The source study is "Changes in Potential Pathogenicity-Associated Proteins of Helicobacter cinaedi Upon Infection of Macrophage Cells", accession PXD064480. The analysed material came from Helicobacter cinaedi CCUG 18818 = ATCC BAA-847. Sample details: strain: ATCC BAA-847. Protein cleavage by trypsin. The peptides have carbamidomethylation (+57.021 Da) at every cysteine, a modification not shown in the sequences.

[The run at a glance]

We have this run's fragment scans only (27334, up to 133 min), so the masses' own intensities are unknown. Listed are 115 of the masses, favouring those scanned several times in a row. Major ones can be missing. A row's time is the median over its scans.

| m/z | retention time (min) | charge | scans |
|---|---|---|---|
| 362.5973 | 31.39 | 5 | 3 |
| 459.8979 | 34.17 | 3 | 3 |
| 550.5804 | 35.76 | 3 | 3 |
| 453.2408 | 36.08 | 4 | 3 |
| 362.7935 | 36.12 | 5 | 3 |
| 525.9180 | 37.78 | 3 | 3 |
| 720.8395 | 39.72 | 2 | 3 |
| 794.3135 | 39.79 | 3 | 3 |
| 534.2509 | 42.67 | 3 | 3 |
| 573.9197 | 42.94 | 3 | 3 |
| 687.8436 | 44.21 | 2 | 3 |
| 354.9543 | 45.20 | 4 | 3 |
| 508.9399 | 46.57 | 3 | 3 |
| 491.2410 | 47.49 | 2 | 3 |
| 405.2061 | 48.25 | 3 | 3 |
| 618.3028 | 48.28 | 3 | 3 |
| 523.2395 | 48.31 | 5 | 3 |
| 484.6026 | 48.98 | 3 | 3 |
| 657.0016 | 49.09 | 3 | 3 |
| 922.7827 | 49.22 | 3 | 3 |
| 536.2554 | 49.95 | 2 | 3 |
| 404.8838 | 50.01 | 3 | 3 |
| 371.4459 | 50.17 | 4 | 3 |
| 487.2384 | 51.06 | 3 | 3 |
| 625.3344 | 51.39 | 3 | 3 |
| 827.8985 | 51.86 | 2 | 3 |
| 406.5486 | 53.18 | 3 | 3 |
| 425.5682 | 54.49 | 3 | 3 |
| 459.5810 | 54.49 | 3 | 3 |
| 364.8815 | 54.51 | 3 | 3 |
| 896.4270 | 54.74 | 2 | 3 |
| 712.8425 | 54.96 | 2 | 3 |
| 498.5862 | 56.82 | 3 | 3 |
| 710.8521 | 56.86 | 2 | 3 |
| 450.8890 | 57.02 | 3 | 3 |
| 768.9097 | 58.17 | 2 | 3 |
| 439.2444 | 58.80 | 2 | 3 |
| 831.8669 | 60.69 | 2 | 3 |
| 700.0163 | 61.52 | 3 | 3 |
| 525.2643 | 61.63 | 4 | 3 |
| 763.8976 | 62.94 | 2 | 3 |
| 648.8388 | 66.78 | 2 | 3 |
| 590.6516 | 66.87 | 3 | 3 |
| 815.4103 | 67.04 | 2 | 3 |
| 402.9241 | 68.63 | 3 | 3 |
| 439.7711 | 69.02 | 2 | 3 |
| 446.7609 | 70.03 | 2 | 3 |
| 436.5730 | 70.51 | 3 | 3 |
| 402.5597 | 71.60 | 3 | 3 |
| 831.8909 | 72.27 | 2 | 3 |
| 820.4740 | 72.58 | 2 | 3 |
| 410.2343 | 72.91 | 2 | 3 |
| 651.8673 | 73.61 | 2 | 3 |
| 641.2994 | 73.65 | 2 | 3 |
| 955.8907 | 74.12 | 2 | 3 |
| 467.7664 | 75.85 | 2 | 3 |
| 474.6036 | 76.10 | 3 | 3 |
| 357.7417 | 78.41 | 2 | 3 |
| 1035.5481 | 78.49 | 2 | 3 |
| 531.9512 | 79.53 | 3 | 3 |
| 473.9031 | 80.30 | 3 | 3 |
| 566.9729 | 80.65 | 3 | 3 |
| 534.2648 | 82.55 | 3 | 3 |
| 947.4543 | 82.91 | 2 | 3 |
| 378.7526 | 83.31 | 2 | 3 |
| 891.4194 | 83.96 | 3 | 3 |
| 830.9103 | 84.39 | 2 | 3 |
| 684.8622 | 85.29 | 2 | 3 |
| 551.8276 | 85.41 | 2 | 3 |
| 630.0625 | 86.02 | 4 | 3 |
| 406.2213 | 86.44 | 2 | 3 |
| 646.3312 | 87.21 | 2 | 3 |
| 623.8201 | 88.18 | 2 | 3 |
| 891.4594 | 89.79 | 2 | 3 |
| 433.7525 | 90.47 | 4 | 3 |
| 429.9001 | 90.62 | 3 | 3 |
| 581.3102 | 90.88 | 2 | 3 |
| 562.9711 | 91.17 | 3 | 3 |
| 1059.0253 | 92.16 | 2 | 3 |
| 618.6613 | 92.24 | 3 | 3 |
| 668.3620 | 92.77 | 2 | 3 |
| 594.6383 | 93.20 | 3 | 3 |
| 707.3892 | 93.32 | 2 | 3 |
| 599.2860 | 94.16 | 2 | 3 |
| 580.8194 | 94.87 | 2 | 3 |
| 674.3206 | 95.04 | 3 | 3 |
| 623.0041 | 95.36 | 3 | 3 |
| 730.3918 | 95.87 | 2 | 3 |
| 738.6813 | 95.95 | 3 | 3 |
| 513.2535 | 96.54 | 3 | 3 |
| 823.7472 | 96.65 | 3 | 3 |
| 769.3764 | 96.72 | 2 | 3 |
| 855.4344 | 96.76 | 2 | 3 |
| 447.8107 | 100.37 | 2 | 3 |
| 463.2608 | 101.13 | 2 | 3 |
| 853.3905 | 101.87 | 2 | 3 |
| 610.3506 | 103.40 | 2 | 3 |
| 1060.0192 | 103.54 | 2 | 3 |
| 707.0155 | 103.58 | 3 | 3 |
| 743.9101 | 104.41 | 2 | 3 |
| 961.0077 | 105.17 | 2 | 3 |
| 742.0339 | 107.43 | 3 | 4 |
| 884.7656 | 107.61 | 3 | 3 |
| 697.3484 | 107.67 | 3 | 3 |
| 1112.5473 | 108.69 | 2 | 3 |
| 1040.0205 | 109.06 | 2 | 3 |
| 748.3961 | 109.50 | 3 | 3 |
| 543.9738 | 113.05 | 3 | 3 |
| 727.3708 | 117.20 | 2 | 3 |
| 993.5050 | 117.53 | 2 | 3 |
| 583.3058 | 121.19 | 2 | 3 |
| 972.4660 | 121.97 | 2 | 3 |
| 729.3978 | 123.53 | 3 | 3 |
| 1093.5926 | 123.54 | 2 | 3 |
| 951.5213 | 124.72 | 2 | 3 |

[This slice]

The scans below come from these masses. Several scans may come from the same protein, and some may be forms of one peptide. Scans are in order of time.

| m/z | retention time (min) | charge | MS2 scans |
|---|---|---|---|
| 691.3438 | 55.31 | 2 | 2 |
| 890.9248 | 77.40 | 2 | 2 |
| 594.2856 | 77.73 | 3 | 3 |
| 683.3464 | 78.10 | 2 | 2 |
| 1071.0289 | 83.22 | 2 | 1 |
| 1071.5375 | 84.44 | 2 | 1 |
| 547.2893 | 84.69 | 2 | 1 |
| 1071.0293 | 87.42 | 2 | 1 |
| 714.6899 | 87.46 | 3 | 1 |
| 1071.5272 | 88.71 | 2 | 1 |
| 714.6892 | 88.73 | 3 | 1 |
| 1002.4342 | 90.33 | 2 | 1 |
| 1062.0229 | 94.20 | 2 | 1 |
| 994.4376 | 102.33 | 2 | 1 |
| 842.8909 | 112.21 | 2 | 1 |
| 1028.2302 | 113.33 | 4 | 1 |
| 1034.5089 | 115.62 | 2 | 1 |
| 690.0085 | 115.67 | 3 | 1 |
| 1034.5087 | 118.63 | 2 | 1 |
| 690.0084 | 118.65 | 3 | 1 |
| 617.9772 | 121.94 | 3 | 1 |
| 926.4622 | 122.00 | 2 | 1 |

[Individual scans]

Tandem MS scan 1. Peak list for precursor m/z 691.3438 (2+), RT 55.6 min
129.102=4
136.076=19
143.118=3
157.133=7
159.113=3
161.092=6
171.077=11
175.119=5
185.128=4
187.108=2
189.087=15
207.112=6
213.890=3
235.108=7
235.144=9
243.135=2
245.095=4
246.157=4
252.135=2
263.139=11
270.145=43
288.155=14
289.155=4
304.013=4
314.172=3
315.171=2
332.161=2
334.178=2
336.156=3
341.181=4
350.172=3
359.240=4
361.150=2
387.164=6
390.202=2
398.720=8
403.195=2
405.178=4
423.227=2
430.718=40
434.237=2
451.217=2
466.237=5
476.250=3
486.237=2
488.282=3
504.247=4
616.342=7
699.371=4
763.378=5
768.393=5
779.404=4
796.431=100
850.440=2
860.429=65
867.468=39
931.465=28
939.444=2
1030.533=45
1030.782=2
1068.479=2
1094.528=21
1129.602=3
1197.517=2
Plausible peptides:
1. TSVYAPM(+15.99)QEIAR | 99%
Peak annotations: 136.076 imm Y | 157.133 int IA-CO | 159.113 int SV-CO | 161.092 a2 | 171.077 b2-H2O | 175.119 y1 | 185.128 int IA | 187.108 int SV | 189.087 b2 | 207.112 int YA-CO | 235.108 int YA | 235.144 int VY-CO | 243.135 int EI | 245.095 int PM(+15.99) | 246.157 y2 | 263.139 int VY | 270.145 b3-H2O | 288.155 b3 | 314.172 int EIA | 332.161 int YAP | 334.178 int VYA | 350.172 int SVY | 359.240 y3 | 398.720 y7-CH4SO²⁺ | 423.227 a4 | 430.718 y7²⁺ | 434.237 y8-CH4SO²⁺ | 451.217 b4 | 466.237 y8²⁺ | 488.282 y4 | 504.247 b5-H2O | 616.342 y5 | 763.378 y6 | 796.431 y7-CH4SO | 860.429 y7 | 867.468 y8-CH4SO | 931.465 y8 | 1030.533 y9-CH4SO | 1094.528 y9 | 1129.602 y10-CH4SO

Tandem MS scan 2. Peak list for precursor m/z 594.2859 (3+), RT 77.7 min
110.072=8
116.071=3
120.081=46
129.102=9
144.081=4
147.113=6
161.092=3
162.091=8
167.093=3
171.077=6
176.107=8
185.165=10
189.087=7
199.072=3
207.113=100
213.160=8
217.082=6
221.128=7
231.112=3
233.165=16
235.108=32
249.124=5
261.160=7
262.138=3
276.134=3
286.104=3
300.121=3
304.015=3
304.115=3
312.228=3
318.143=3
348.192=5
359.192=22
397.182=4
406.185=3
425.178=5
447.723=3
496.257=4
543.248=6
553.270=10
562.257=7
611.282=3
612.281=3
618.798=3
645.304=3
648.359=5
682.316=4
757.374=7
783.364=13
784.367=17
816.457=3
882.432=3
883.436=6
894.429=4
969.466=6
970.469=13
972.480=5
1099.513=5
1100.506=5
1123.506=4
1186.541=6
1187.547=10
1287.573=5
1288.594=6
Plausible peptides:
1. SFLFTSESVTEGHPDK | 99%
Peak annotations: 110.072 imm H | 120.081 imm F | 129.102 y1-H2O | 147.113 y1 | 161.092 int TS-CO | 171.077 int TS-H2O | 189.087 int TS | 199.072 int SE-H2O | 207.113 a2 | 217.082 int SE | 221.128 int FT-CO | 231.112 int FT-H2O | 233.165 int FL-CO | 235.108 b2 | 249.124 int FT | 261.160 int FL | 262.138 y2 | 286.104 int SES-H2O | 304.115 int SES | 348.192 b3 | 359.192 y3 | 425.178 int TEGH | 496.257 y4 | 553.270 y5 | 682.316 y6 | 783.364 y7 | 882.432 y8 | 969.466 y9

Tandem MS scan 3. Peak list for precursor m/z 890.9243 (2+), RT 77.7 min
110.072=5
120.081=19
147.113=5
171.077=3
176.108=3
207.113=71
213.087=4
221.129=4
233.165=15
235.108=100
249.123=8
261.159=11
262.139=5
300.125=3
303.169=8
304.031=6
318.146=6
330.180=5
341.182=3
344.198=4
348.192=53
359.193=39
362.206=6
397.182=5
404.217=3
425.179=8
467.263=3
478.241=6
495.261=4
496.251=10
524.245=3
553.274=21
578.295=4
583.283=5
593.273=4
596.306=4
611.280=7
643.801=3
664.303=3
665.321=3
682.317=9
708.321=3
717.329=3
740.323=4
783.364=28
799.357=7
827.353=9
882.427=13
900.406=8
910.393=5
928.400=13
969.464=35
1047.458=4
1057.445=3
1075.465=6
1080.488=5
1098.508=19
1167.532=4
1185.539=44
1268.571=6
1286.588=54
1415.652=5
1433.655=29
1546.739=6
Same neutral mass as scan 2, at another charge and at about the same time. Shared peaks include that scan's y2, y3, y4, y5, y6, y7, y8 and y9.
Plausible peptides:
1. SFLFTSESVTEGHPDK | 99%
Peak annotations: 110.072 imm H | 120.081 imm F | 147.113 y1 | 207.113 a2 | 213.087 int PD | 221.129 int FT-CO | 233.165 int FL-CO | 235.108 b2 | 249.123 int FT | 261.159 int FL | 262.139 y2 | 330.180 b3-H2O | 341.182 y3-H2O | 344.198 int LFT-H2O | 348.192 b3 | 359.193 y3 | 362.206 int LFT | 425.179 int TEGH | 467.263 a4 | 478.241 y4-H2O | 495.261 b4 | 496.251 y4 | 553.274 y5 | 578.295 b5-H2O | 593.273 y11²⁺ | 596.306 b5 | 643.801 y12²⁺ | 664.303 y6-H2O | 682.317 y6 | 708.321 y13-H2O²⁺ | 717.329 y13²⁺ | 783.364 y7 | 882.427 y8 | 969.464 y9 | 1080.488 y10-H2O | 1098.508 y10 | 1167.532 y11-H2O | 1185.539 y11 | 1268.571 y12-H2O | 1286.588 y12 | 1415.652 y13-H2O | 1433.655 y13 | 1546.739 y14

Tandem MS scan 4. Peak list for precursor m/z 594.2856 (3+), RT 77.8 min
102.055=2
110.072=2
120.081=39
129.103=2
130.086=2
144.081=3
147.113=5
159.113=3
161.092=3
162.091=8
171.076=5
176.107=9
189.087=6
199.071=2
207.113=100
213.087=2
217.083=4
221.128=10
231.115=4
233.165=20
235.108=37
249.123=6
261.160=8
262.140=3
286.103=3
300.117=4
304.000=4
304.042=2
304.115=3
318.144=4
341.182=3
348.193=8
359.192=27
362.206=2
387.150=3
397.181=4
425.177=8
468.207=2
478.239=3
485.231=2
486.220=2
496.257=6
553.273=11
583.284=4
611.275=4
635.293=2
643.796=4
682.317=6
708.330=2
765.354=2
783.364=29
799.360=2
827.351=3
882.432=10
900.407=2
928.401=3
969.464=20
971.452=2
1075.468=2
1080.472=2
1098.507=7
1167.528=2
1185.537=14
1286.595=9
Same precursor as scan 2 and at about the same time. Recurring here: that scan's y1, y2, y3, y5, y6, y7, y8 and y9.
Plausible peptides:
1. SFLFTSESVTEGHPDK | 99%
Peak annotations: 102.055 imm E | 110.072 imm H | 120.081 imm F | 129.103 y1-H2O | 130.086 y1-NH3 | 147.113 y1 | 161.092 int TS-CO | 171.076 int TS-H2O | 189.087 int TS | 199.071 int SE-H2O | 207.113 a2 | 213.087 int PD | 217.083 int SE | 221.128 int FT-CO | 231.115 int FT-H2O | 233.165 int FL-CO | 235.108 b2 | 249.123 int FT | 261.160 int FL | 262.140 y2 | 286.103 int SES-H2O | 304.115 int SES | 341.182 y3-H2O | 348.193 b3 | 359.192 y3 | 362.206 int LFT | 425.177 int TEGH | 478.239 y4-H2O | 485.231 y9²⁺ | 553.273 y5 | 643.796 y12²⁺ | 682.317 y6 | 708.330 y13-H2O²⁺ | 765.354 y7-H2O | 783.364 y7 | 882.432 y8 | 969.464 y9 | 1098.507 y10 | 1167.528 y11-H2O | 1185.537 y11 | 1286.595 y12

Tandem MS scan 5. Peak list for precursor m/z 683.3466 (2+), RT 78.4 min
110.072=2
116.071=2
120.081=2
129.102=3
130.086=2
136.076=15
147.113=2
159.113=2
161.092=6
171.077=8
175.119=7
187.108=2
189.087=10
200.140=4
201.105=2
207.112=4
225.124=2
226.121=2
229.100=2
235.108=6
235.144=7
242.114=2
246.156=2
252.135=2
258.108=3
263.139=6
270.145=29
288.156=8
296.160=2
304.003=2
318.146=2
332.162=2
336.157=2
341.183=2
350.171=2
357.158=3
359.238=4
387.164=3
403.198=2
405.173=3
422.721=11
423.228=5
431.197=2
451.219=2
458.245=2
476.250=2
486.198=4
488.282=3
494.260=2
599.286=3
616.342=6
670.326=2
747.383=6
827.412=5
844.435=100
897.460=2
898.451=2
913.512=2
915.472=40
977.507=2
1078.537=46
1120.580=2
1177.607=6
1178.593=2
Against scan 1, this peptide measures about 15.99 Da lighter. Recurring here: scan 1's b2, b3, b4, y1, y2, y3, y4 and y5. Moved by the same mass, divided by the ion's charge: that scan's y6 to 747.383, y7 to 844.435, y7²⁺ to 422.721, y8 to 915.472, y9 to 1078.537.
Plausible peptides:
1. TSVYAPMQEIAR | 99%
Peak annotations: 136.076 imm Y | 159.113 int SV-CO | 161.092 a2 | 171.077 b2-H2O | 175.119 y1 | 187.108 int SV | 189.087 b2 | 201.105 int PM-CO | 207.112 int YA-CO | 229.100 int PM | 235.108 int YA | 235.144 int VY-CO | 246.156 y2 | 258.108 int QE | 263.139 int VY | 270.145 b3-H2O | 288.156 b3 | 332.162 int YAP | 350.171 int SVY | 357.158 int PMQ | 359.238 y3 | 422.721 y7²⁺ | 451.219 b4 | 488.282 y4 | 599.286 int PMQEI | 616.342 y5 | 670.326 int PMQEIA | 747.383 y6 | 827.412 y7-NH3 | 844.435 y7 | 897.460 y8-H2O | 898.451 y8-NH3 | 915.472 y8 | 1078.537 y9 | 1177.607 y10

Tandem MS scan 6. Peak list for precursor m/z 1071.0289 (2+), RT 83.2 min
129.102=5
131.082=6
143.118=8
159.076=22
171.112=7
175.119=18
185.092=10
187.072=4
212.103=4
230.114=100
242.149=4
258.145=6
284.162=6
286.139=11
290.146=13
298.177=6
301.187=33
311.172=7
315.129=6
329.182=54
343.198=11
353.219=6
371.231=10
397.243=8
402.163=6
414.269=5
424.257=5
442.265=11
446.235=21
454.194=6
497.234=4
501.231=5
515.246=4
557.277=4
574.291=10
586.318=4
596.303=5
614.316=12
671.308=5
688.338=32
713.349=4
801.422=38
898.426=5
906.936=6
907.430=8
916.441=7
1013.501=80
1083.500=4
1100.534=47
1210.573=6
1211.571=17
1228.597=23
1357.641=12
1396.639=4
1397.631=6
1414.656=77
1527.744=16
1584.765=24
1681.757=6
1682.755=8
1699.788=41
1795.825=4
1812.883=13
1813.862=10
Plausible peptides:
1. SAAVLN(+0.98)GIGEQSPDINQGVDR | 99%
Peak annotations: 131.082 a2 | 143.118 int AV-CO | 159.076 b2 | 171.112 int AV | 175.119 y1 | 185.092 int SP | 187.072 int GE | 212.103 b3-H2O | 230.114 b3 | 242.149 int AAV | 286.139 int LN(+0.98)G | 290.146 y2 | 301.187 a4 | 311.172 b4-H2O | 315.129 int GEQ | 329.182 b4 | 402.163 int GEQS | 414.269 a5 | 424.257 b5-H2O | 442.265 b5 | 446.235 y4 | 574.291 y5 | 586.318 a7 | 596.303 b7-H2O | 614.316 b7 | 671.308 y6-NH3 | 688.338 y6 | 801.422 y7 | 906.936 y17²⁺ | 907.430 y17²⁺ 13C | 916.441 y8 | 1013.501 y9 | 1083.500 y10-NH3 | 1100.534 y10 | 1210.573 y11-H2O | 1211.571 y11-NH3 | 1228.597 y11 | 1357.641 y12 | 1396.639 y13-H2O | 1397.631 y13-NH3 | 1414.656 y13 | 1527.744 y14 | 1584.765 y15 | 1682.755 y16-NH3 | 1699.788 y16 | 1812.883 y17

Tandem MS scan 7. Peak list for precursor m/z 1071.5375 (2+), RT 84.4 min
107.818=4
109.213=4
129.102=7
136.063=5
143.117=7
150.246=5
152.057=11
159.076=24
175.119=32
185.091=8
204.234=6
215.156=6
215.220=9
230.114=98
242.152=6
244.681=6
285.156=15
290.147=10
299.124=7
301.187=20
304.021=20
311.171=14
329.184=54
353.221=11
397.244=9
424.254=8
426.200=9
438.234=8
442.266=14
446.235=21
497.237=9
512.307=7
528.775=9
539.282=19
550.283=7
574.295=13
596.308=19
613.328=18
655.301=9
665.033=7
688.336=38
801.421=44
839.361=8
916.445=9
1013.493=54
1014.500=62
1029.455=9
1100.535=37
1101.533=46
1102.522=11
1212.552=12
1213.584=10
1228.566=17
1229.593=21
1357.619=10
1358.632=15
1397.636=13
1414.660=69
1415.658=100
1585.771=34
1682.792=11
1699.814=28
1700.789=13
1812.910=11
Plausible peptides:
1. SAAVLNGIGEQSPDINQGVDR selected as M+2 | 75%
2. SAAVLNGIGEQ(+0.98)SPDINQGVDR selected as M+1 | 25%
Either deamidation, or the instrument picked a heavier isotope.
Peak annotations (top candidate): 159.076 b2 | 175.119 y1 | 185.091 int SP | 230.114 b3 | 242.152 int AAV | 285.156 int LNG | 290.147 y2 | 301.187 a4 | 311.171 b4-H2O | 329.184 b4 | 424.254 b5-H2O | 442.266 b5 | 446.235 y4 | 539.282 b6-NH3 | 574.295 y5 | 596.308 b7-NH3 | 613.328 b7 | 688.336 y6 | 801.421 y7 | 916.445 y8 | 1013.493 y9 | 1014.500 y9 13C | 1100.535 y10 | 1101.533 y10 13C | 1357.619 y12 | 1358.632 y12 13C | 1397.636 y13-NH3 | 1414.660 y13 | 1415.658 y13 13C

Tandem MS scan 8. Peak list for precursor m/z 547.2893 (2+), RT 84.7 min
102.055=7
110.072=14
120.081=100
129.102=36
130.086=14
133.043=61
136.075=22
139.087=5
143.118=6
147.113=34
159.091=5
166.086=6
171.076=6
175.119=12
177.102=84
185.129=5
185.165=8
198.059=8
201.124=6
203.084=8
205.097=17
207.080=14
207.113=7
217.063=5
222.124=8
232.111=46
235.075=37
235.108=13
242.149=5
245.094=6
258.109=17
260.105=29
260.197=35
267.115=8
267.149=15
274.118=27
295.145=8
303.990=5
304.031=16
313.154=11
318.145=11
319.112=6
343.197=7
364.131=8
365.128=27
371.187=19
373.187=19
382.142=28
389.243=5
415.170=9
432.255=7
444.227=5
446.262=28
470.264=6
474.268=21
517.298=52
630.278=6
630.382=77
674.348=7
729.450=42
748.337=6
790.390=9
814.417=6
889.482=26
Plausible peptides:
1. GFCVIAGELK | 99%
Peak annotations: 102.055 imm E | 120.081 imm F | 129.102 y1-H2O | 130.086 y1-NH3 | 133.043 imm C(cam) | 147.113 y1 | 177.102 a2 | 185.129 int IA | 205.097 b2 | 232.111 int CV-CO | 242.149 int IAG | 258.109 int AGE | 260.105 int CV | 260.197 y2 | 365.128 b3 | 389.243 y3 | 444.227 int CVIA | 446.262 y4 | 517.298 y5 | 630.382 y6 | 729.450 y7 | 889.482 y8

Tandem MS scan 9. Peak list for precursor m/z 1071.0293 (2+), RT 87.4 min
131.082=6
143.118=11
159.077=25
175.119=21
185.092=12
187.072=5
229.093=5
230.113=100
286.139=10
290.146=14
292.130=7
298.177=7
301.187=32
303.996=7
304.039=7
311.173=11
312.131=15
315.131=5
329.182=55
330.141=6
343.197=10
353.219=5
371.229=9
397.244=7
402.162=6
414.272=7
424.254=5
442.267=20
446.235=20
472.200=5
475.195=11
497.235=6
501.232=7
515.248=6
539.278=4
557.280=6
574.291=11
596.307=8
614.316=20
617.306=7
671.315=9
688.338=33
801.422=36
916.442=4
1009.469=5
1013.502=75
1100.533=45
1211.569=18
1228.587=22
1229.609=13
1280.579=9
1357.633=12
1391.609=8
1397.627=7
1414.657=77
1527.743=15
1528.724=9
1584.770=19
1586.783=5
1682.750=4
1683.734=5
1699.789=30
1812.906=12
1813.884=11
Same precursor as scan 6, but 4 min later. The peaks in common include that scan's y9, y10, y11, y12, y13, y14, y15 and y16.
Plausible peptides:
1. SAAVLN(+0.98)GIGEQSPDINQGVDR | 99%
Peak annotations: 131.082 a2 | 159.077 b2 | 175.119 y1 | 185.092 int SP | 187.072 int GE | 230.113 b3 | 286.139 int LN(+0.98)G | 290.146 y2 | 301.187 a4 | 311.173 b4-H2O | 315.131 int GEQ | 329.182 b4 | 402.162 int GEQS | 414.272 a5 | 424.254 b5-H2O | 442.267 b5 | 446.235 y4 | 539.278 b6-H2O | 574.291 y5 | 596.307 b7-H2O | 614.316 b7 | 671.315 y6-NH3 | 688.338 y6 | 801.422 y7 | 916.442 y8 | 1013.502 y9 | 1100.533 y10 | 1211.569 y11-NH3 | 1228.587 y11 | 1357.633 y12 | 1397.627 y13-NH3 | 1414.657 y13 | 1527.743 y14 | 1584.770 y15 | 1682.750 y16-NH3 | 1699.789 y16

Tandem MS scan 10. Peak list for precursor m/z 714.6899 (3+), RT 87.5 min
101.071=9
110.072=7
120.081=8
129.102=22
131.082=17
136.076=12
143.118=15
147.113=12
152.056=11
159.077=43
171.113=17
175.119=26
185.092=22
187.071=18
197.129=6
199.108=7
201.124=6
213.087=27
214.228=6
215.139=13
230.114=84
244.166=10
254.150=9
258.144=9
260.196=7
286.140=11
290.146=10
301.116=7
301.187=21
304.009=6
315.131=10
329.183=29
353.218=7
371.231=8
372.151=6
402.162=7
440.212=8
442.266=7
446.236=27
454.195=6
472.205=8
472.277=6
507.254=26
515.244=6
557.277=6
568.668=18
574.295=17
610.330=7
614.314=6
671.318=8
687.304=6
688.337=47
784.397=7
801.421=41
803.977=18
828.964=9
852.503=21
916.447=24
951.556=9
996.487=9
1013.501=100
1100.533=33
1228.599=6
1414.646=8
Plausible peptides:
1. SAAVLN(+0.98)GIGEQSPDINQGVDR selected as M+1 | 90%
Peak annotations: 101.071 imm Q | 131.082 a2 | 143.118 int AV-CO | 159.077 b2 | 171.113 int AV | 175.119 y1 | 185.092 int SP | 187.071 int GE | 213.087 int PD | 230.114 b3 | 286.140 int LN(+0.98)G | 290.146 y2 | 301.187 a4 | 315.131 int GEQ | 329.183 b4 | 402.162 int GEQS | 440.212 int PDIN | 442.266 b5 | 446.236 y4 | 507.254 y9²⁺ | 574.295 y5 | 614.314 b7 | 688.337 y6 | 784.397 y7-NH3 | 801.421 y7 | 916.447 y8 | 1013.501 y9 | 1100.533 y10 | 1228.599 y11 | 1414.646 y13

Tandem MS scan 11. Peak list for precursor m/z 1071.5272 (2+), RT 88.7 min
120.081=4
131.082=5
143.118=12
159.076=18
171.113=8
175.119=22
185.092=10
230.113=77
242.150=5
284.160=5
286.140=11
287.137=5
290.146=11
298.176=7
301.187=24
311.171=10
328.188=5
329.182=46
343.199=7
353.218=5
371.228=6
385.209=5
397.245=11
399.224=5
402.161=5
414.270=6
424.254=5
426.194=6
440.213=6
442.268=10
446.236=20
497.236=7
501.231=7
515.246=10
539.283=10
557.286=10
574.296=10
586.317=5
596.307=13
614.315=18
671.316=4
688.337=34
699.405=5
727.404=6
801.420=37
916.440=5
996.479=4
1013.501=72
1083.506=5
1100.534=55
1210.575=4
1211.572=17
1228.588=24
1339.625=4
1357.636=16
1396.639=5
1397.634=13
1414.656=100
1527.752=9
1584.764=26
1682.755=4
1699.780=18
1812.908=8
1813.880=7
Plausible peptides:
1. SAAVLN(+0.98)GIGEQSPDINQGVDR selected as M+1 | 90%
Peak annotations: 131.082 a2 | 143.118 int AV-CO | 159.076 b2 | 171.113 int AV | 175.119 y1 | 185.092 int SP | 230.113 b3 | 242.150 int AAV | 286.140 int LN(+0.98)G | 290.146 y2 | 301.187 a4 | 311.171 b4-H2O | 328.188 int VLN(+0.98) | 329.182 b4 | 385.209 int VLN(+0.98)G | 399.224 int AVLN(+0.98) | 402.161 int GEQS | 414.270 a5 | 424.254 b5-H2O | 440.213 int PDIN | 442.268 b5 | 446.236 y4 | 539.283 b6-H2O | 574.296 y5 | 586.317 a7 | 596.307 b7-H2O | 614.315 b7 | 671.316 y6-NH3 | 688.337 y6 | 699.405 a8 | 727.404 b8 | 801.420 y7 | 916.440 y8 | 996.479 y9-NH3 | 1013.501 y9 | 1083.506 y10-NH3 | 1100.534 y10 | 1210.575 y11-H2O | 1211.572 y11-NH3 | 1228.588 y11 | 1339.625 y12-H2O | 1357.636 y12 | 1396.639 y13-H2O | 1397.634 y13-NH3 | 1414.656 y13 | 1527.752 y14 | 1584.764 y15 | 1682.755 y16-NH3 | 1699.780 y16

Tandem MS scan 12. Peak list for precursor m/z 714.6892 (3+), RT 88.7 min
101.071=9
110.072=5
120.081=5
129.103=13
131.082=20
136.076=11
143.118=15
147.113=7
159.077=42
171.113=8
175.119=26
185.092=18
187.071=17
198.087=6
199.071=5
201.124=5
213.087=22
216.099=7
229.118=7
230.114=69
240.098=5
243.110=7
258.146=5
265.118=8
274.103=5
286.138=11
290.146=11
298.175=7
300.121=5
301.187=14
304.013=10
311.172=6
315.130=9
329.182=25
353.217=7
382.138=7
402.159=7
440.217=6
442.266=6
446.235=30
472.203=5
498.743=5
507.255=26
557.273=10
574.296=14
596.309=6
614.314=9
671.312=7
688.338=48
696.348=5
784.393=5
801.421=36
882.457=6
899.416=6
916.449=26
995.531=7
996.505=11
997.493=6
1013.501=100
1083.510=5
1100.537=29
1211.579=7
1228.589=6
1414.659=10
Plausible peptides:
1. SAAVLN(+0.98)GIGEQSPDINQGVDR selected as M+1 | 90%
Peak annotations: 101.071 imm Q | 131.082 a2 | 143.118 int AV-CO | 159.077 b2 | 171.113 int AV | 175.119 y1 | 185.092 int SP | 187.071 int GE | 198.087 int QS-H2O | 201.124 int LN(+0.98)-CO | 213.087 int PD | 216.099 int QS | 229.118 int LN(+0.98) | 230.114 b3 | 243.110 int NQ | 286.138 int LN(+0.98)G | 290.146 y2 | 300.121 int SPD | 301.187 a4 | 311.172 b4-H2O | 315.130 int GEQ | 329.182 b4 | 402.159 int GEQS | 440.217 int PDIN | 442.266 b5 | 446.235 y4 | 498.743 y9-NH3²⁺ | 507.255 y9²⁺ | 557.273 y5-NH3 | 574.296 y5 | 596.309 b7-H2O | 614.314 b7 | 671.312 y6-NH3 | 688.338 y6 | 784.393 y7-NH3 | 801.421 y7 | 899.416 y8-NH3 | 916.449 y8 | 1013.501 y9 | 1083.510 y10-NH3 | 1100.537 y10 | 1228.589 y11 | 1414.659 y13

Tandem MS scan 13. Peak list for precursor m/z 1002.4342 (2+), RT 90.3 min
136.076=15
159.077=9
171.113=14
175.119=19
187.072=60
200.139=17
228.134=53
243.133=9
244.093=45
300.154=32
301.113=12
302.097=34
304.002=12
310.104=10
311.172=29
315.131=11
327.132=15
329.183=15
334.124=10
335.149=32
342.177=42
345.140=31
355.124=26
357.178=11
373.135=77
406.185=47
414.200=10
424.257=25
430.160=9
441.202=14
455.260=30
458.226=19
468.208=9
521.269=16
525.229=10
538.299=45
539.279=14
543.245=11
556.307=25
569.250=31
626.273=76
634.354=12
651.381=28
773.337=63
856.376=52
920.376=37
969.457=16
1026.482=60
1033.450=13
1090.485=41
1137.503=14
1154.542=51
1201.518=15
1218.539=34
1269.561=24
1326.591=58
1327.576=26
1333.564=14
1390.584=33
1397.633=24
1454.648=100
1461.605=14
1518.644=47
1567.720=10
Plausible peptides:
1. ADGEIGAGDQGLM(+15.99)FGYACR | 99%
Peak annotations: 136.076 imm Y | 159.077 a2 | 171.113 int IG | 175.119 y1 | 187.072 b2 | 243.133 int EI | 244.093 b3 | 300.154 int GEI | 301.113 int GDQ | 302.097 int DGE | 335.149 y2 | 345.140 a4 | 355.124 b4-H2O | 357.178 int GEIG | 373.135 b4 | 406.185 y3 | 414.200 int DQGL | 468.208 b5-H2O | 525.229 b6-H2O | 543.245 b6 | 569.250 y4 | 626.273 y5 | 773.337 y6 | 856.376 y7-CH4SO | 920.376 y7 | 969.457 y8-CH4SO | 1026.482 y9-CH4SO | 1033.450 y8 | 1090.485 y9 | 1154.542 y10-CH4SO | 1201.518 y10-NH3 | 1218.539 y10 | 1269.561 y11-CH4SO | 1326.591 y12-CH4SO | 1333.564 y11 | 1390.584 y12 | 1397.633 y13-CH4SO | 1454.648 y14-CH4SO | 1461.605 y13 | 1518.644 y14

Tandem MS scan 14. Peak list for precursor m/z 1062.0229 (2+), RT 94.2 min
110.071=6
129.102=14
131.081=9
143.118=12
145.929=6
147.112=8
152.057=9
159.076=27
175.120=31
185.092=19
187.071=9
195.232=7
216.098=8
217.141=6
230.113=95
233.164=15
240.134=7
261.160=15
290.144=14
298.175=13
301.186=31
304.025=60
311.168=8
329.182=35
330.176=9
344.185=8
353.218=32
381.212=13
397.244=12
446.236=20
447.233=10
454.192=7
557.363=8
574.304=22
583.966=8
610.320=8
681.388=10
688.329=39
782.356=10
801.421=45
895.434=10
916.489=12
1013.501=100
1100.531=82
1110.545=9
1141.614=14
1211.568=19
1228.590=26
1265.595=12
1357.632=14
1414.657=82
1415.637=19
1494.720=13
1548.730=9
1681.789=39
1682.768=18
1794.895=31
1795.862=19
Against scan 6, the neutral mass is about 18.01 Da lighter. Shared peaks include that scan's y2, y4, y7, y9, y10, y11, y12 and y13. Shifted by that mass: that scan's y16 to 1681.789.
Plausible peptides:
1. SAAVLN(-17.03)GIGEQSPDINQGVDR | 70%
Peak annotations: 131.081 a2 | 159.076 b2 | 175.120 y1 | 185.092 int SP | 187.071 int GE | 216.098 int QS | 230.113 b3 | 290.144 y2 | 301.186 a4 | 311.168 b4-H2O | 329.182 b4 | 381.212 int AVLN(-17.03) | 446.236 y4 | 801.421 y7 | 1013.501 y9 | 1100.531 y10 | 1110.545 b12 | 1211.568 y11-NH3 | 1228.590 y11 | 1357.632 y12 | 1414.657 y13 | 1681.789 y16

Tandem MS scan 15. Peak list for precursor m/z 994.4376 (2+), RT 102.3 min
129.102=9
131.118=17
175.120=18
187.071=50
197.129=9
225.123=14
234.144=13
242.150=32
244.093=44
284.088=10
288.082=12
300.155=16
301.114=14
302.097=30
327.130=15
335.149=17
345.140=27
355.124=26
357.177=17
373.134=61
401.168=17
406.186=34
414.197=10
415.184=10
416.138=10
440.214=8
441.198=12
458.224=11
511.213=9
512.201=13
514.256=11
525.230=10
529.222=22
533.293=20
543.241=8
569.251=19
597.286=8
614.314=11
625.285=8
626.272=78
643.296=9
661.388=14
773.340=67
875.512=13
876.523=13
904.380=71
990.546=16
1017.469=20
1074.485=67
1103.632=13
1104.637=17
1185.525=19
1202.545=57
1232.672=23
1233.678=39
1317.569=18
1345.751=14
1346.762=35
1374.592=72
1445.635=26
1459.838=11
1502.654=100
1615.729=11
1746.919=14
Against scan 13, this peptide measures about 15.99 Da lighter. The peaks in common include scan 13's b4, b6, y1, y2, y3, y4, y5 and y6. Shifted by that mass: that scan's y7 to 904.380, y8 to 1017.469, y9 to 1074.485, y10 to 1202.545, y11 to 1317.569.
Plausible peptides:
1. ADGEIGAGDQGLMFGYACR | 99%
Peak annotations: 175.120 y1 | 187.071 b2 | 244.093 b3 | 284.088 int DGE-H2O | 300.155 int GEI | 301.114 int GDQ | 302.097 int DGE | 335.149 y2 | 345.140 a4 | 355.124 b4-H2O | 373.134 b4 | 406.186 y3 | 415.184 int DGEI | 525.230 b6-H2O | 543.241 b6 | 569.251 y4 | 626.272 y5 | 773.340 y6 | 904.380 y7 | 1017.469 y8 | 1074.485 y9 | 1185.525 y10-NH3 | 1202.545 y10 | 1317.569 y11 | 1374.592 y12 | 1445.635 y13 | 1502.654 y14 | 1615.729 y15
Apparently also in the isolation window: LQDGDIIEIDTLKGEISK [z=2] - 234.144 y2 | 242.150 b2 | 357.177 b3 | 414.197 b4 | 529.222 b5 | 533.293 y5 | 661.388 y6 | 990.546 y9 | 1103.632 y10 | 1232.672 y11 | 1345.751 y12

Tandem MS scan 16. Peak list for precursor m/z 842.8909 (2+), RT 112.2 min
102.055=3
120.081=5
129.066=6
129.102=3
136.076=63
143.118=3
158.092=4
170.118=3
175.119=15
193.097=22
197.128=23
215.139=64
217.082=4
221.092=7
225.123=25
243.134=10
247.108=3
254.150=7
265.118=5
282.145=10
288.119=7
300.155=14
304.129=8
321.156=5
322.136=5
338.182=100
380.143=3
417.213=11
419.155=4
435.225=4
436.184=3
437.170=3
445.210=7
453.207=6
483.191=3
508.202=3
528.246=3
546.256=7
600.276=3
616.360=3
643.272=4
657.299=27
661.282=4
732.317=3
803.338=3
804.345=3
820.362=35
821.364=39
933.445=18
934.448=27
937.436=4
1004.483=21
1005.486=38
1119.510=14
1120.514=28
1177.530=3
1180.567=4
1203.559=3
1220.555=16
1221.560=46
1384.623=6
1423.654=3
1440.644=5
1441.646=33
Plausible peptides:
1. EIGYTDALYGFDYR selected as M+2 | 99%
Peak annotations: 102.055 a1 | 120.081 imm F | 136.076 imm Y | 158.092 y1-NH3 | 175.119 y1 | 193.097 int GY-CO | 215.139 a2 | 217.082 int TD | 221.092 int GY | 225.123 b2-H2O | 243.134 b2 | 247.108 int YT-H2O | 265.118 int YT | 282.145 b3-H2O | 288.119 int TDA | 300.155 b3 | 321.156 y2-NH3 | 338.182 y2 | 380.143 int YTD | 435.225 int IGYT | 436.184 y3-NH3 | 437.170 int GYTD | 445.210 b4-H2O | 453.207 y3 | 483.191 int YGFD | 546.256 b5-H2O | 600.276 y4 | 657.299 y5 | 661.282 b6-H2O | 732.317 b7-H2O | 803.338 y6-NH3 | 804.345 y6-NH3 13C | 820.362 y6 | 821.364 y6 13C | 933.445 y7 | 934.448 y7 13C | 1004.483 y8 | 1005.486 y8 13C | 1119.510 y9 | 1120.514 y9 13C | 1220.555 y10 | 1221.560 y10 13C | 1440.644 y12 | 1441.646 y12 13C

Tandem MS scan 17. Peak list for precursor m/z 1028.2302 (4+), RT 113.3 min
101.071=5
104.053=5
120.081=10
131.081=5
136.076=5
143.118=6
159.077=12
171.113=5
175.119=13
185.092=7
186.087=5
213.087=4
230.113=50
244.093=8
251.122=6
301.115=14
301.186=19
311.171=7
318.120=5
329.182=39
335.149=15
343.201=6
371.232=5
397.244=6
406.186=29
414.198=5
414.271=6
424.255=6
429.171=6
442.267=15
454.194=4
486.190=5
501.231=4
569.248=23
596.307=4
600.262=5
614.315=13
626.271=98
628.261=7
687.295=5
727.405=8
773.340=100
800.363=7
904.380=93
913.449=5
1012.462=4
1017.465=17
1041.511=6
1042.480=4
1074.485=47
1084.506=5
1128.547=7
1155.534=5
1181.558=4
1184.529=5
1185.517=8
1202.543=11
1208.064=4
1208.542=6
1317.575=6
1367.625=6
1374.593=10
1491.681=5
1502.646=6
Relative to scan 9, this peptide measures about 1968.85 Da heavier. The peaks in common include that scan's b2, b3, b4, b5, b7 and y1.
Plausible peptides:
1. SAAVLN(+0.98)GIGEQSPDINQGVDRADGEIGAGDQGLMFGYACR | 95%
Peak annotations: 101.071 imm Q | 104.053 imm M | 120.081 imm F | 131.081 a2 | 136.076 imm Y | 143.118 int AV-CO | 159.077 b2 | 171.113 int AV | 175.119 y1 | 185.092 int SP | 186.087 int QG | 213.087 int PD | 230.113 b3 | 244.093 int DQ | 301.115 int GDQ | 301.186 a4 | 311.171 b4-H2O | 318.120 y2-NH3 | 329.182 b4 | 335.149 y2 | 406.186 y3 | 414.198 int DQGL | 414.271 a5 | 424.255 b5-H2O | 442.267 b5 | 569.248 y4 | 596.307 b7-H2O | 614.315 b7 | 626.271 y5 | 727.405 b8 | 773.340 y6 | 904.380 y7 | 1017.465 y8 | 1041.511 b11 | 1074.485 y9 | 1128.547 b12 | 1185.517 y10-NH3 | 1202.543 y10 | 1317.575 y11 | 1374.593 y12 | 1491.681 y28²⁺ | 1502.646 y14

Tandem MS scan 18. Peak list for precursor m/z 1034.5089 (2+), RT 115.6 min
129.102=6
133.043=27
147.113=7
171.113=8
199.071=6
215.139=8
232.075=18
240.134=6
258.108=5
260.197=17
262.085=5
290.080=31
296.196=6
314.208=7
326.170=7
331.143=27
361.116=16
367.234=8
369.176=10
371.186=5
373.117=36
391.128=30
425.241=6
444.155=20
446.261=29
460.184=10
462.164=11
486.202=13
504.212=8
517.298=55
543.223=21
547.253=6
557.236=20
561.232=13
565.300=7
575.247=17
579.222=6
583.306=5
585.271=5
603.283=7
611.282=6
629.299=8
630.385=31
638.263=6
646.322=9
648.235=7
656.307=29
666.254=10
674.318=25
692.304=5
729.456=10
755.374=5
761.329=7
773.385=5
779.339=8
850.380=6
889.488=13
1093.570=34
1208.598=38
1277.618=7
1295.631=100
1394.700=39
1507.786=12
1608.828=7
Compared with scan 8, the neutral mass is about 974.44 Da heavier. Recurring here: scan 8's y1, y2, y4, y5, y6, y7 and y8.
Plausible peptides:
1. VACETLVSN(+0.98)GFCVIAGELK | 99%
Peak annotations: 129.102 y1-H2O | 133.043 imm C(cam) | 147.113 y1 | 171.113 b2 | 215.139 int TL | 232.075 int AC | 258.108 int AGE | 260.197 y2 | 262.085 int CE-CO | 290.080 int CE | 296.196 int TLV-H2O | 314.208 int TLV | 331.143 b3 | 361.116 int ACE | 373.117 int CET-H2O | 391.128 int CET | 446.261 y4 | 460.184 b4 | 462.164 int ACET | 504.212 int CETL | 517.298 y5 | 543.223 b5-H2O | 561.232 b5 | 630.385 y6 | 646.322 a6 | 656.307 b6-H2O | 674.318 b6 | 729.456 y7 | 755.374 b7-H2O | 773.385 b7 | 889.488 y8 | 1093.570 y10 | 1208.598 y11 | 1277.618 y12-H2O | 1295.631 y12 | 1394.700 y13 | 1507.786 y14 | 1608.828 y15

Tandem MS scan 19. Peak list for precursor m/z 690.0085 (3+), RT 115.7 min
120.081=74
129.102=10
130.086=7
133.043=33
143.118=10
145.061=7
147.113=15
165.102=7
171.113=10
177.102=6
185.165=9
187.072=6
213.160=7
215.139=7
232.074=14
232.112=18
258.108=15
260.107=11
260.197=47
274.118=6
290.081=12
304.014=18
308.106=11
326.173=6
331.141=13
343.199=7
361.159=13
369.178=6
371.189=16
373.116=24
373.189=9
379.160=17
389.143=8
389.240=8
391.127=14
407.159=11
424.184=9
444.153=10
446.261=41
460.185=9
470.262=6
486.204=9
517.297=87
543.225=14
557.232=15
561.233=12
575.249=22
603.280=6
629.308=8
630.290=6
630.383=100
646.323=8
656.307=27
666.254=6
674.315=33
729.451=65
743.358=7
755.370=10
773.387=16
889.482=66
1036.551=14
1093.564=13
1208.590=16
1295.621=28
Same neutral mass as scan 18, in a different charge state and at about the same time. The peaks in common include scan 18's y4, y5, y6, y7, y8, y10, y11 and y12.
Plausible peptides:
1. VACETLVSN(+0.98)GFCVIAGELK | 90%
Peak annotations: 120.081 imm F | 129.102 y1-H2O | 130.086 y1-NH3 | 133.043 imm C(cam) | 143.118 a2 | 147.113 y1 | 171.113 b2 | 185.165 int LV-CO | 187.072 int GE | 213.160 int LV | 215.139 int TL | 232.074 int AC | 232.112 int CV-CO | 258.108 int AGE | 260.107 int CV | 260.197 y2 | 290.081 int CE | 308.106 int FC | 331.141 b3 | 371.189 int IAGE | 373.116 int CET-H2O | 373.189 int CVI | 389.240 y3 | 391.127 int CET | 407.159 int SN(+0.98)GF | 446.261 y4 | 460.185 b4 | 517.297 y5 | 543.225 b5-H2O | 561.233 b5 | 630.383 y6 | 646.323 a6 | 656.307 b6-H2O | 674.315 b6 | 729.451 y7 | 755.370 b7-H2O | 773.387 b7 | 889.482 y8 | 1036.551 y9 | 1093.564 y10 | 1208.590 y11 | 1295.621 y12

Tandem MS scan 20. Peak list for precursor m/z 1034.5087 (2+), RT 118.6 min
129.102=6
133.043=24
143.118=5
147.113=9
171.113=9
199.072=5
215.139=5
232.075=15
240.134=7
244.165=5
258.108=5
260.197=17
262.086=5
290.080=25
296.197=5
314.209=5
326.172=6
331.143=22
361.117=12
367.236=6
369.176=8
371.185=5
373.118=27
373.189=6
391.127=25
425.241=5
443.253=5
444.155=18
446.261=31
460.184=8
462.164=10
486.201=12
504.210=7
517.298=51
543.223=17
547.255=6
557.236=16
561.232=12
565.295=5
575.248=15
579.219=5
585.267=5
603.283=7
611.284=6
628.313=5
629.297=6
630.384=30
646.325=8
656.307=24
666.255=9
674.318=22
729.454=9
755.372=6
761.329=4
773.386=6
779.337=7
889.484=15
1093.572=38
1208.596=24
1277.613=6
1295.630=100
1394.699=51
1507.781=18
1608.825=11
The same precursor as scan 18, but 3 min later. The peaks in common include that scan's y7, y8, y10, y11, y12, y13, y14 and y15.
Plausible peptides:
1. VACETLVSN(+0.98)GFCVIAGELK | 99%
Peak annotations: 129.102 y1-H2O | 133.043 imm C(cam) | 143.118 a2 | 147.113 y1 | 171.113 b2 | 215.139 int TL | 232.075 int AC | 258.108 int AGE | 260.197 y2 | 262.086 int CE-CO | 290.080 int CE | 296.197 int TLV-H2O | 314.209 int TLV | 331.143 b3 | 361.117 int ACE | 373.118 int CET-H2O | 373.189 int CVI | 391.127 int CET | 443.253 int ETLV | 446.261 y4 | 460.184 b4 | 462.164 int ACET | 504.210 int CETL | 517.298 y5 | 543.223 b5-H2O | 561.232 b5 | 630.384 y6 | 646.325 a6 | 656.307 b6-H2O | 674.318 b6 | 729.454 y7 | 755.372 b7-H2O | 773.386 b7 | 889.484 y8 | 1093.572 y10 | 1208.596 y11 | 1277.613 y12-H2O | 1295.630 y12 | 1394.699 y13 | 1507.781 y14 | 1608.825 y15

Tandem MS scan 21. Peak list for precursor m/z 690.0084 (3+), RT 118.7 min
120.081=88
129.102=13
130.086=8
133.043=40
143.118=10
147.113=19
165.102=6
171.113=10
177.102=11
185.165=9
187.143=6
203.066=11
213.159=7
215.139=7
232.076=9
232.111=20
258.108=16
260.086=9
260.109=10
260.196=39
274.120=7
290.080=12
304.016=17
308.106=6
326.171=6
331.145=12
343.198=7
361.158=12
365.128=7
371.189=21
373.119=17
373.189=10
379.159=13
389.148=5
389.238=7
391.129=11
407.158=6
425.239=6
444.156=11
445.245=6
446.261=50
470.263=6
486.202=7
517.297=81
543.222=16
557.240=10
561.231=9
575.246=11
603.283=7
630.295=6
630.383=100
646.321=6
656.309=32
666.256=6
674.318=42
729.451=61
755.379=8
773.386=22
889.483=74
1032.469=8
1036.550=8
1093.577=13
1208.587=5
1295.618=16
The same neutral mass as scan 18, in a different charge state, but 3 min later. The peaks in common include that scan's y4, y5, y6, y7, y8, y10, y11 and y12.
Plausible peptides:
1. VACETLVSN(+0.98)GFCVIAGELK | 98%
Peak annotations: 120.081 imm F | 129.102 y1-H2O | 130.086 y1-NH3 | 133.043 imm C(cam) | 143.118 a2 | 147.113 y1 | 171.113 b2 | 185.165 int LV-CO | 187.143 int TL-CO | 203.066 int SN(+0.98) | 213.159 int LV | 215.139 int TL | 232.076 int AC | 232.111 int CV-CO | 258.108 int AGE | 260.086 int SN(+0.98)G | 260.109 int CV | 260.196 y2 | 290.080 int CE | 308.106 int FC | 331.145 b3 | 365.128 int GFC | 373.119 int CET-H2O | 373.189 int CVI | 389.238 y3 | 391.129 int CET | 407.158 int SN(+0.98)GF | 445.245 y8²⁺ | 446.261 y4 | 517.297 y5 | 543.222 b5-H2O | 561.231 b5 | 630.383 y6 | 646.321 a6 | 656.309 b6-H2O | 674.318 b6 | 729.451 y7 | 755.379 b7-H2O | 773.386 b7 | 889.483 y8 | 1032.469 b10 | 1036.550 y9 | 1093.577 y10 | 1208.587 y11 | 1295.618 y12

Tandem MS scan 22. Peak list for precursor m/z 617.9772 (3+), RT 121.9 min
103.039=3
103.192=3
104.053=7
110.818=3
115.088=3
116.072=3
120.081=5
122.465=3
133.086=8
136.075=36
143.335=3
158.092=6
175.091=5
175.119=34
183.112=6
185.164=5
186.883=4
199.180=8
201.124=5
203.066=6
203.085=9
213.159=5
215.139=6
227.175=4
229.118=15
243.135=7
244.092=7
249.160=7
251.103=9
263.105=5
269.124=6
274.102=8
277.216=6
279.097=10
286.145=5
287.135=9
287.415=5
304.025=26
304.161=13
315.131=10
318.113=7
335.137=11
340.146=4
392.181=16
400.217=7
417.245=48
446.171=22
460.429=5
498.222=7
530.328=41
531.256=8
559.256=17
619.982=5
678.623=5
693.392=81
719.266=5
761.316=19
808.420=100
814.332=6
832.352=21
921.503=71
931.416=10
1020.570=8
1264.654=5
Plausible peptides:
1. MADQISDAVLDYIIER | 99%
Peak annotations: 104.053 imm M | 136.075 imm Y | 158.092 y1-NH3 | 175.091 a2 | 175.119 y1 | 183.112 int IS-H2O | 185.164 int VL-CO | 199.180 int II-CO | 201.124 int IS | 203.066 int SD | 203.085 b2 | 213.159 int VL | 215.139 int IE-CO | 227.175 int II | 229.118 int LD | 243.135 int IE | 244.092 int DQ | 251.103 int DY-CO | 274.102 int SDA | 279.097 int DY | 287.135 y2-NH3 | 304.161 y2 | 315.131 int ADQ | 318.113 b3 | 392.181 int LDY | 400.217 y3-NH3 | 417.245 y3 | 446.171 b4 | 530.328 y4 | 531.256 a5 | 559.256 b5 | 693.392 y5 | 761.316 b7 | 808.420 y6 | 814.332 b8-H2O | 832.352 b8 | 921.503 y7 | 931.416 b9 | 1020.570 y8

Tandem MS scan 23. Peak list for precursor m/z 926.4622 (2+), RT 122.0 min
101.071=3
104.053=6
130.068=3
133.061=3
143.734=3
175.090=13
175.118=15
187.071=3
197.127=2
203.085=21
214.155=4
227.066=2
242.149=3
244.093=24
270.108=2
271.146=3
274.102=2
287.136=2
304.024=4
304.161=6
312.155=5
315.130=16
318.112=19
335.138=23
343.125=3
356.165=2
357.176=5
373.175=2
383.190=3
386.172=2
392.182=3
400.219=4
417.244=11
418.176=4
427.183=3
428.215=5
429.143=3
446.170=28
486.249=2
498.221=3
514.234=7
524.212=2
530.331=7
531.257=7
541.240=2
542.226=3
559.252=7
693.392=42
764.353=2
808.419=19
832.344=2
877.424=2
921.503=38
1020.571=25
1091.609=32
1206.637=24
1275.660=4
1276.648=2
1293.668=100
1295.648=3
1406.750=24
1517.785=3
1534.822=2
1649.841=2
The same neutral mass as scan 22, in a different charge state and at about the same time. Shared peaks include that scan's y1, y2, y3, y4, y5, y6, y7 and y8.
Plausible peptides:
1. MADQISDAVLDYIIER | 99%
Peak annotations: 101.071 imm Q | 104.053 imm M | 175.090 a2 | 175.118 y1 | 187.071 int AD | 203.085 b2 | 214.155 int QI-CO | 242.149 int QI | 244.093 int DQ | 274.102 int SDA | 287.136 y2-NH3 | 304.161 y2 | 315.130 int ADQ | 318.112 b3 | 357.176 int DQI | 392.182 int LDY | 400.219 y3-NH3 | 417.244 y3 | 418.176 a4 | 428.215 int ADQI | 429.143 b4-NH3 | 446.170 b4 | 530.331 y4 | 531.257 a5 | 541.240 b5-H2O | 542.226 b5-NH3 | 559.252 b5 | 693.392 y5 | 808.419 y6 | 832.344 b8 | 921.503 y7 | 1020.571 y8 | 1091.609 y9 | 1206.637 y10 | 1275.660 y11-H2O | 1276.648 y11-NH3 | 1293.668 y11 | 1406.750 y12 | 1517.785 y13-NH3 | 1534.822 y13 | 1649.841 y14

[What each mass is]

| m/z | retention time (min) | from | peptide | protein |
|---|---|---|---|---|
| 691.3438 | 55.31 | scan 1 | TSVYAPM(+15.99)QEIAR | metK |
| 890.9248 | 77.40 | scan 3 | SFLFTSESVTEGHPDK | metK |
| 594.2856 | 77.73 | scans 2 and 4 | SFLFTSESVTEGHPDK | metK |
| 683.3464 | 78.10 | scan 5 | TSVYAPMQEIAR | metK |
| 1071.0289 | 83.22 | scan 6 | SAAVLN(+0.98)GIGEQSPDINQGVDR | metK |
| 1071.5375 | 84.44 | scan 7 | SAAVLNGIGEQSPDINQGVDR selected as M+2 (uncertain) | metK |
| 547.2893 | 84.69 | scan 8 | GFCVIAGELK | metK |
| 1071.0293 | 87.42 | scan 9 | SAAVLN(+0.98)GIGEQSPDINQGVDR | metK |
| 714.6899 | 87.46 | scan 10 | SAAVLN(+0.98)GIGEQSPDINQGVDR selected as M+1 | metK |
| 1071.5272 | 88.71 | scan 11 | SAAVLN(+0.98)GIGEQSPDINQGVDR selected as M+1 | metK |
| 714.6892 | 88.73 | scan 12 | SAAVLN(+0.98)GIGEQSPDINQGVDR selected as M+1 | metK |
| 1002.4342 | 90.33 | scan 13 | ADGEIGAGDQGLM(+15.99)FGYACR | metK |
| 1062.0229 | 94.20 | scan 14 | SAAVLN(-17.03)GIGEQSPDINQGVDR (uncertain) | metK, if the peptide is right |
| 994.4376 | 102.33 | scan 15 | ADGEIGAGDQGLMFGYACR | metK |
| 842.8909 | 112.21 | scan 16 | EIGYTDALYGFDYR selected as M+2 | metK |
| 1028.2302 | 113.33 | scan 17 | SAAVLN(+0.98)GIGEQSPDINQGVDRADGEIGAGDQGLMFGYACR | metK |
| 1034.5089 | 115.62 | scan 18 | VACETLVSN(+0.98)GFCVIAGELK | metK |
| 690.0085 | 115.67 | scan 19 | VACETLVSN(+0.98)GFCVIAGELK | metK |
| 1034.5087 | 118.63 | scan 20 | VACETLVSN(+0.98)GFCVIAGELK | metK |
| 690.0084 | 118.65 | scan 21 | VACETLVSN(+0.98)GFCVIAGELK | metK |
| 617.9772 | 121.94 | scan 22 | MADQISDAVLDYIIER | metK |
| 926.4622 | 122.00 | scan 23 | MADQISDAVLDYIIER | metK |

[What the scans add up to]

- Scans 1, 2, 3, 4, 5, 6, 7, 8, 9, 10, 11, 12, 13, 15, 16, 17, 18, 19, 20, 21, 22 and 23: 9 peptides of S-adenosylmethionine synthase (metK, A0AAI8QG96). These scans cover residues 4-35, 41-71 and 76-129 of its 386 residues. Scan 14 may belong here too.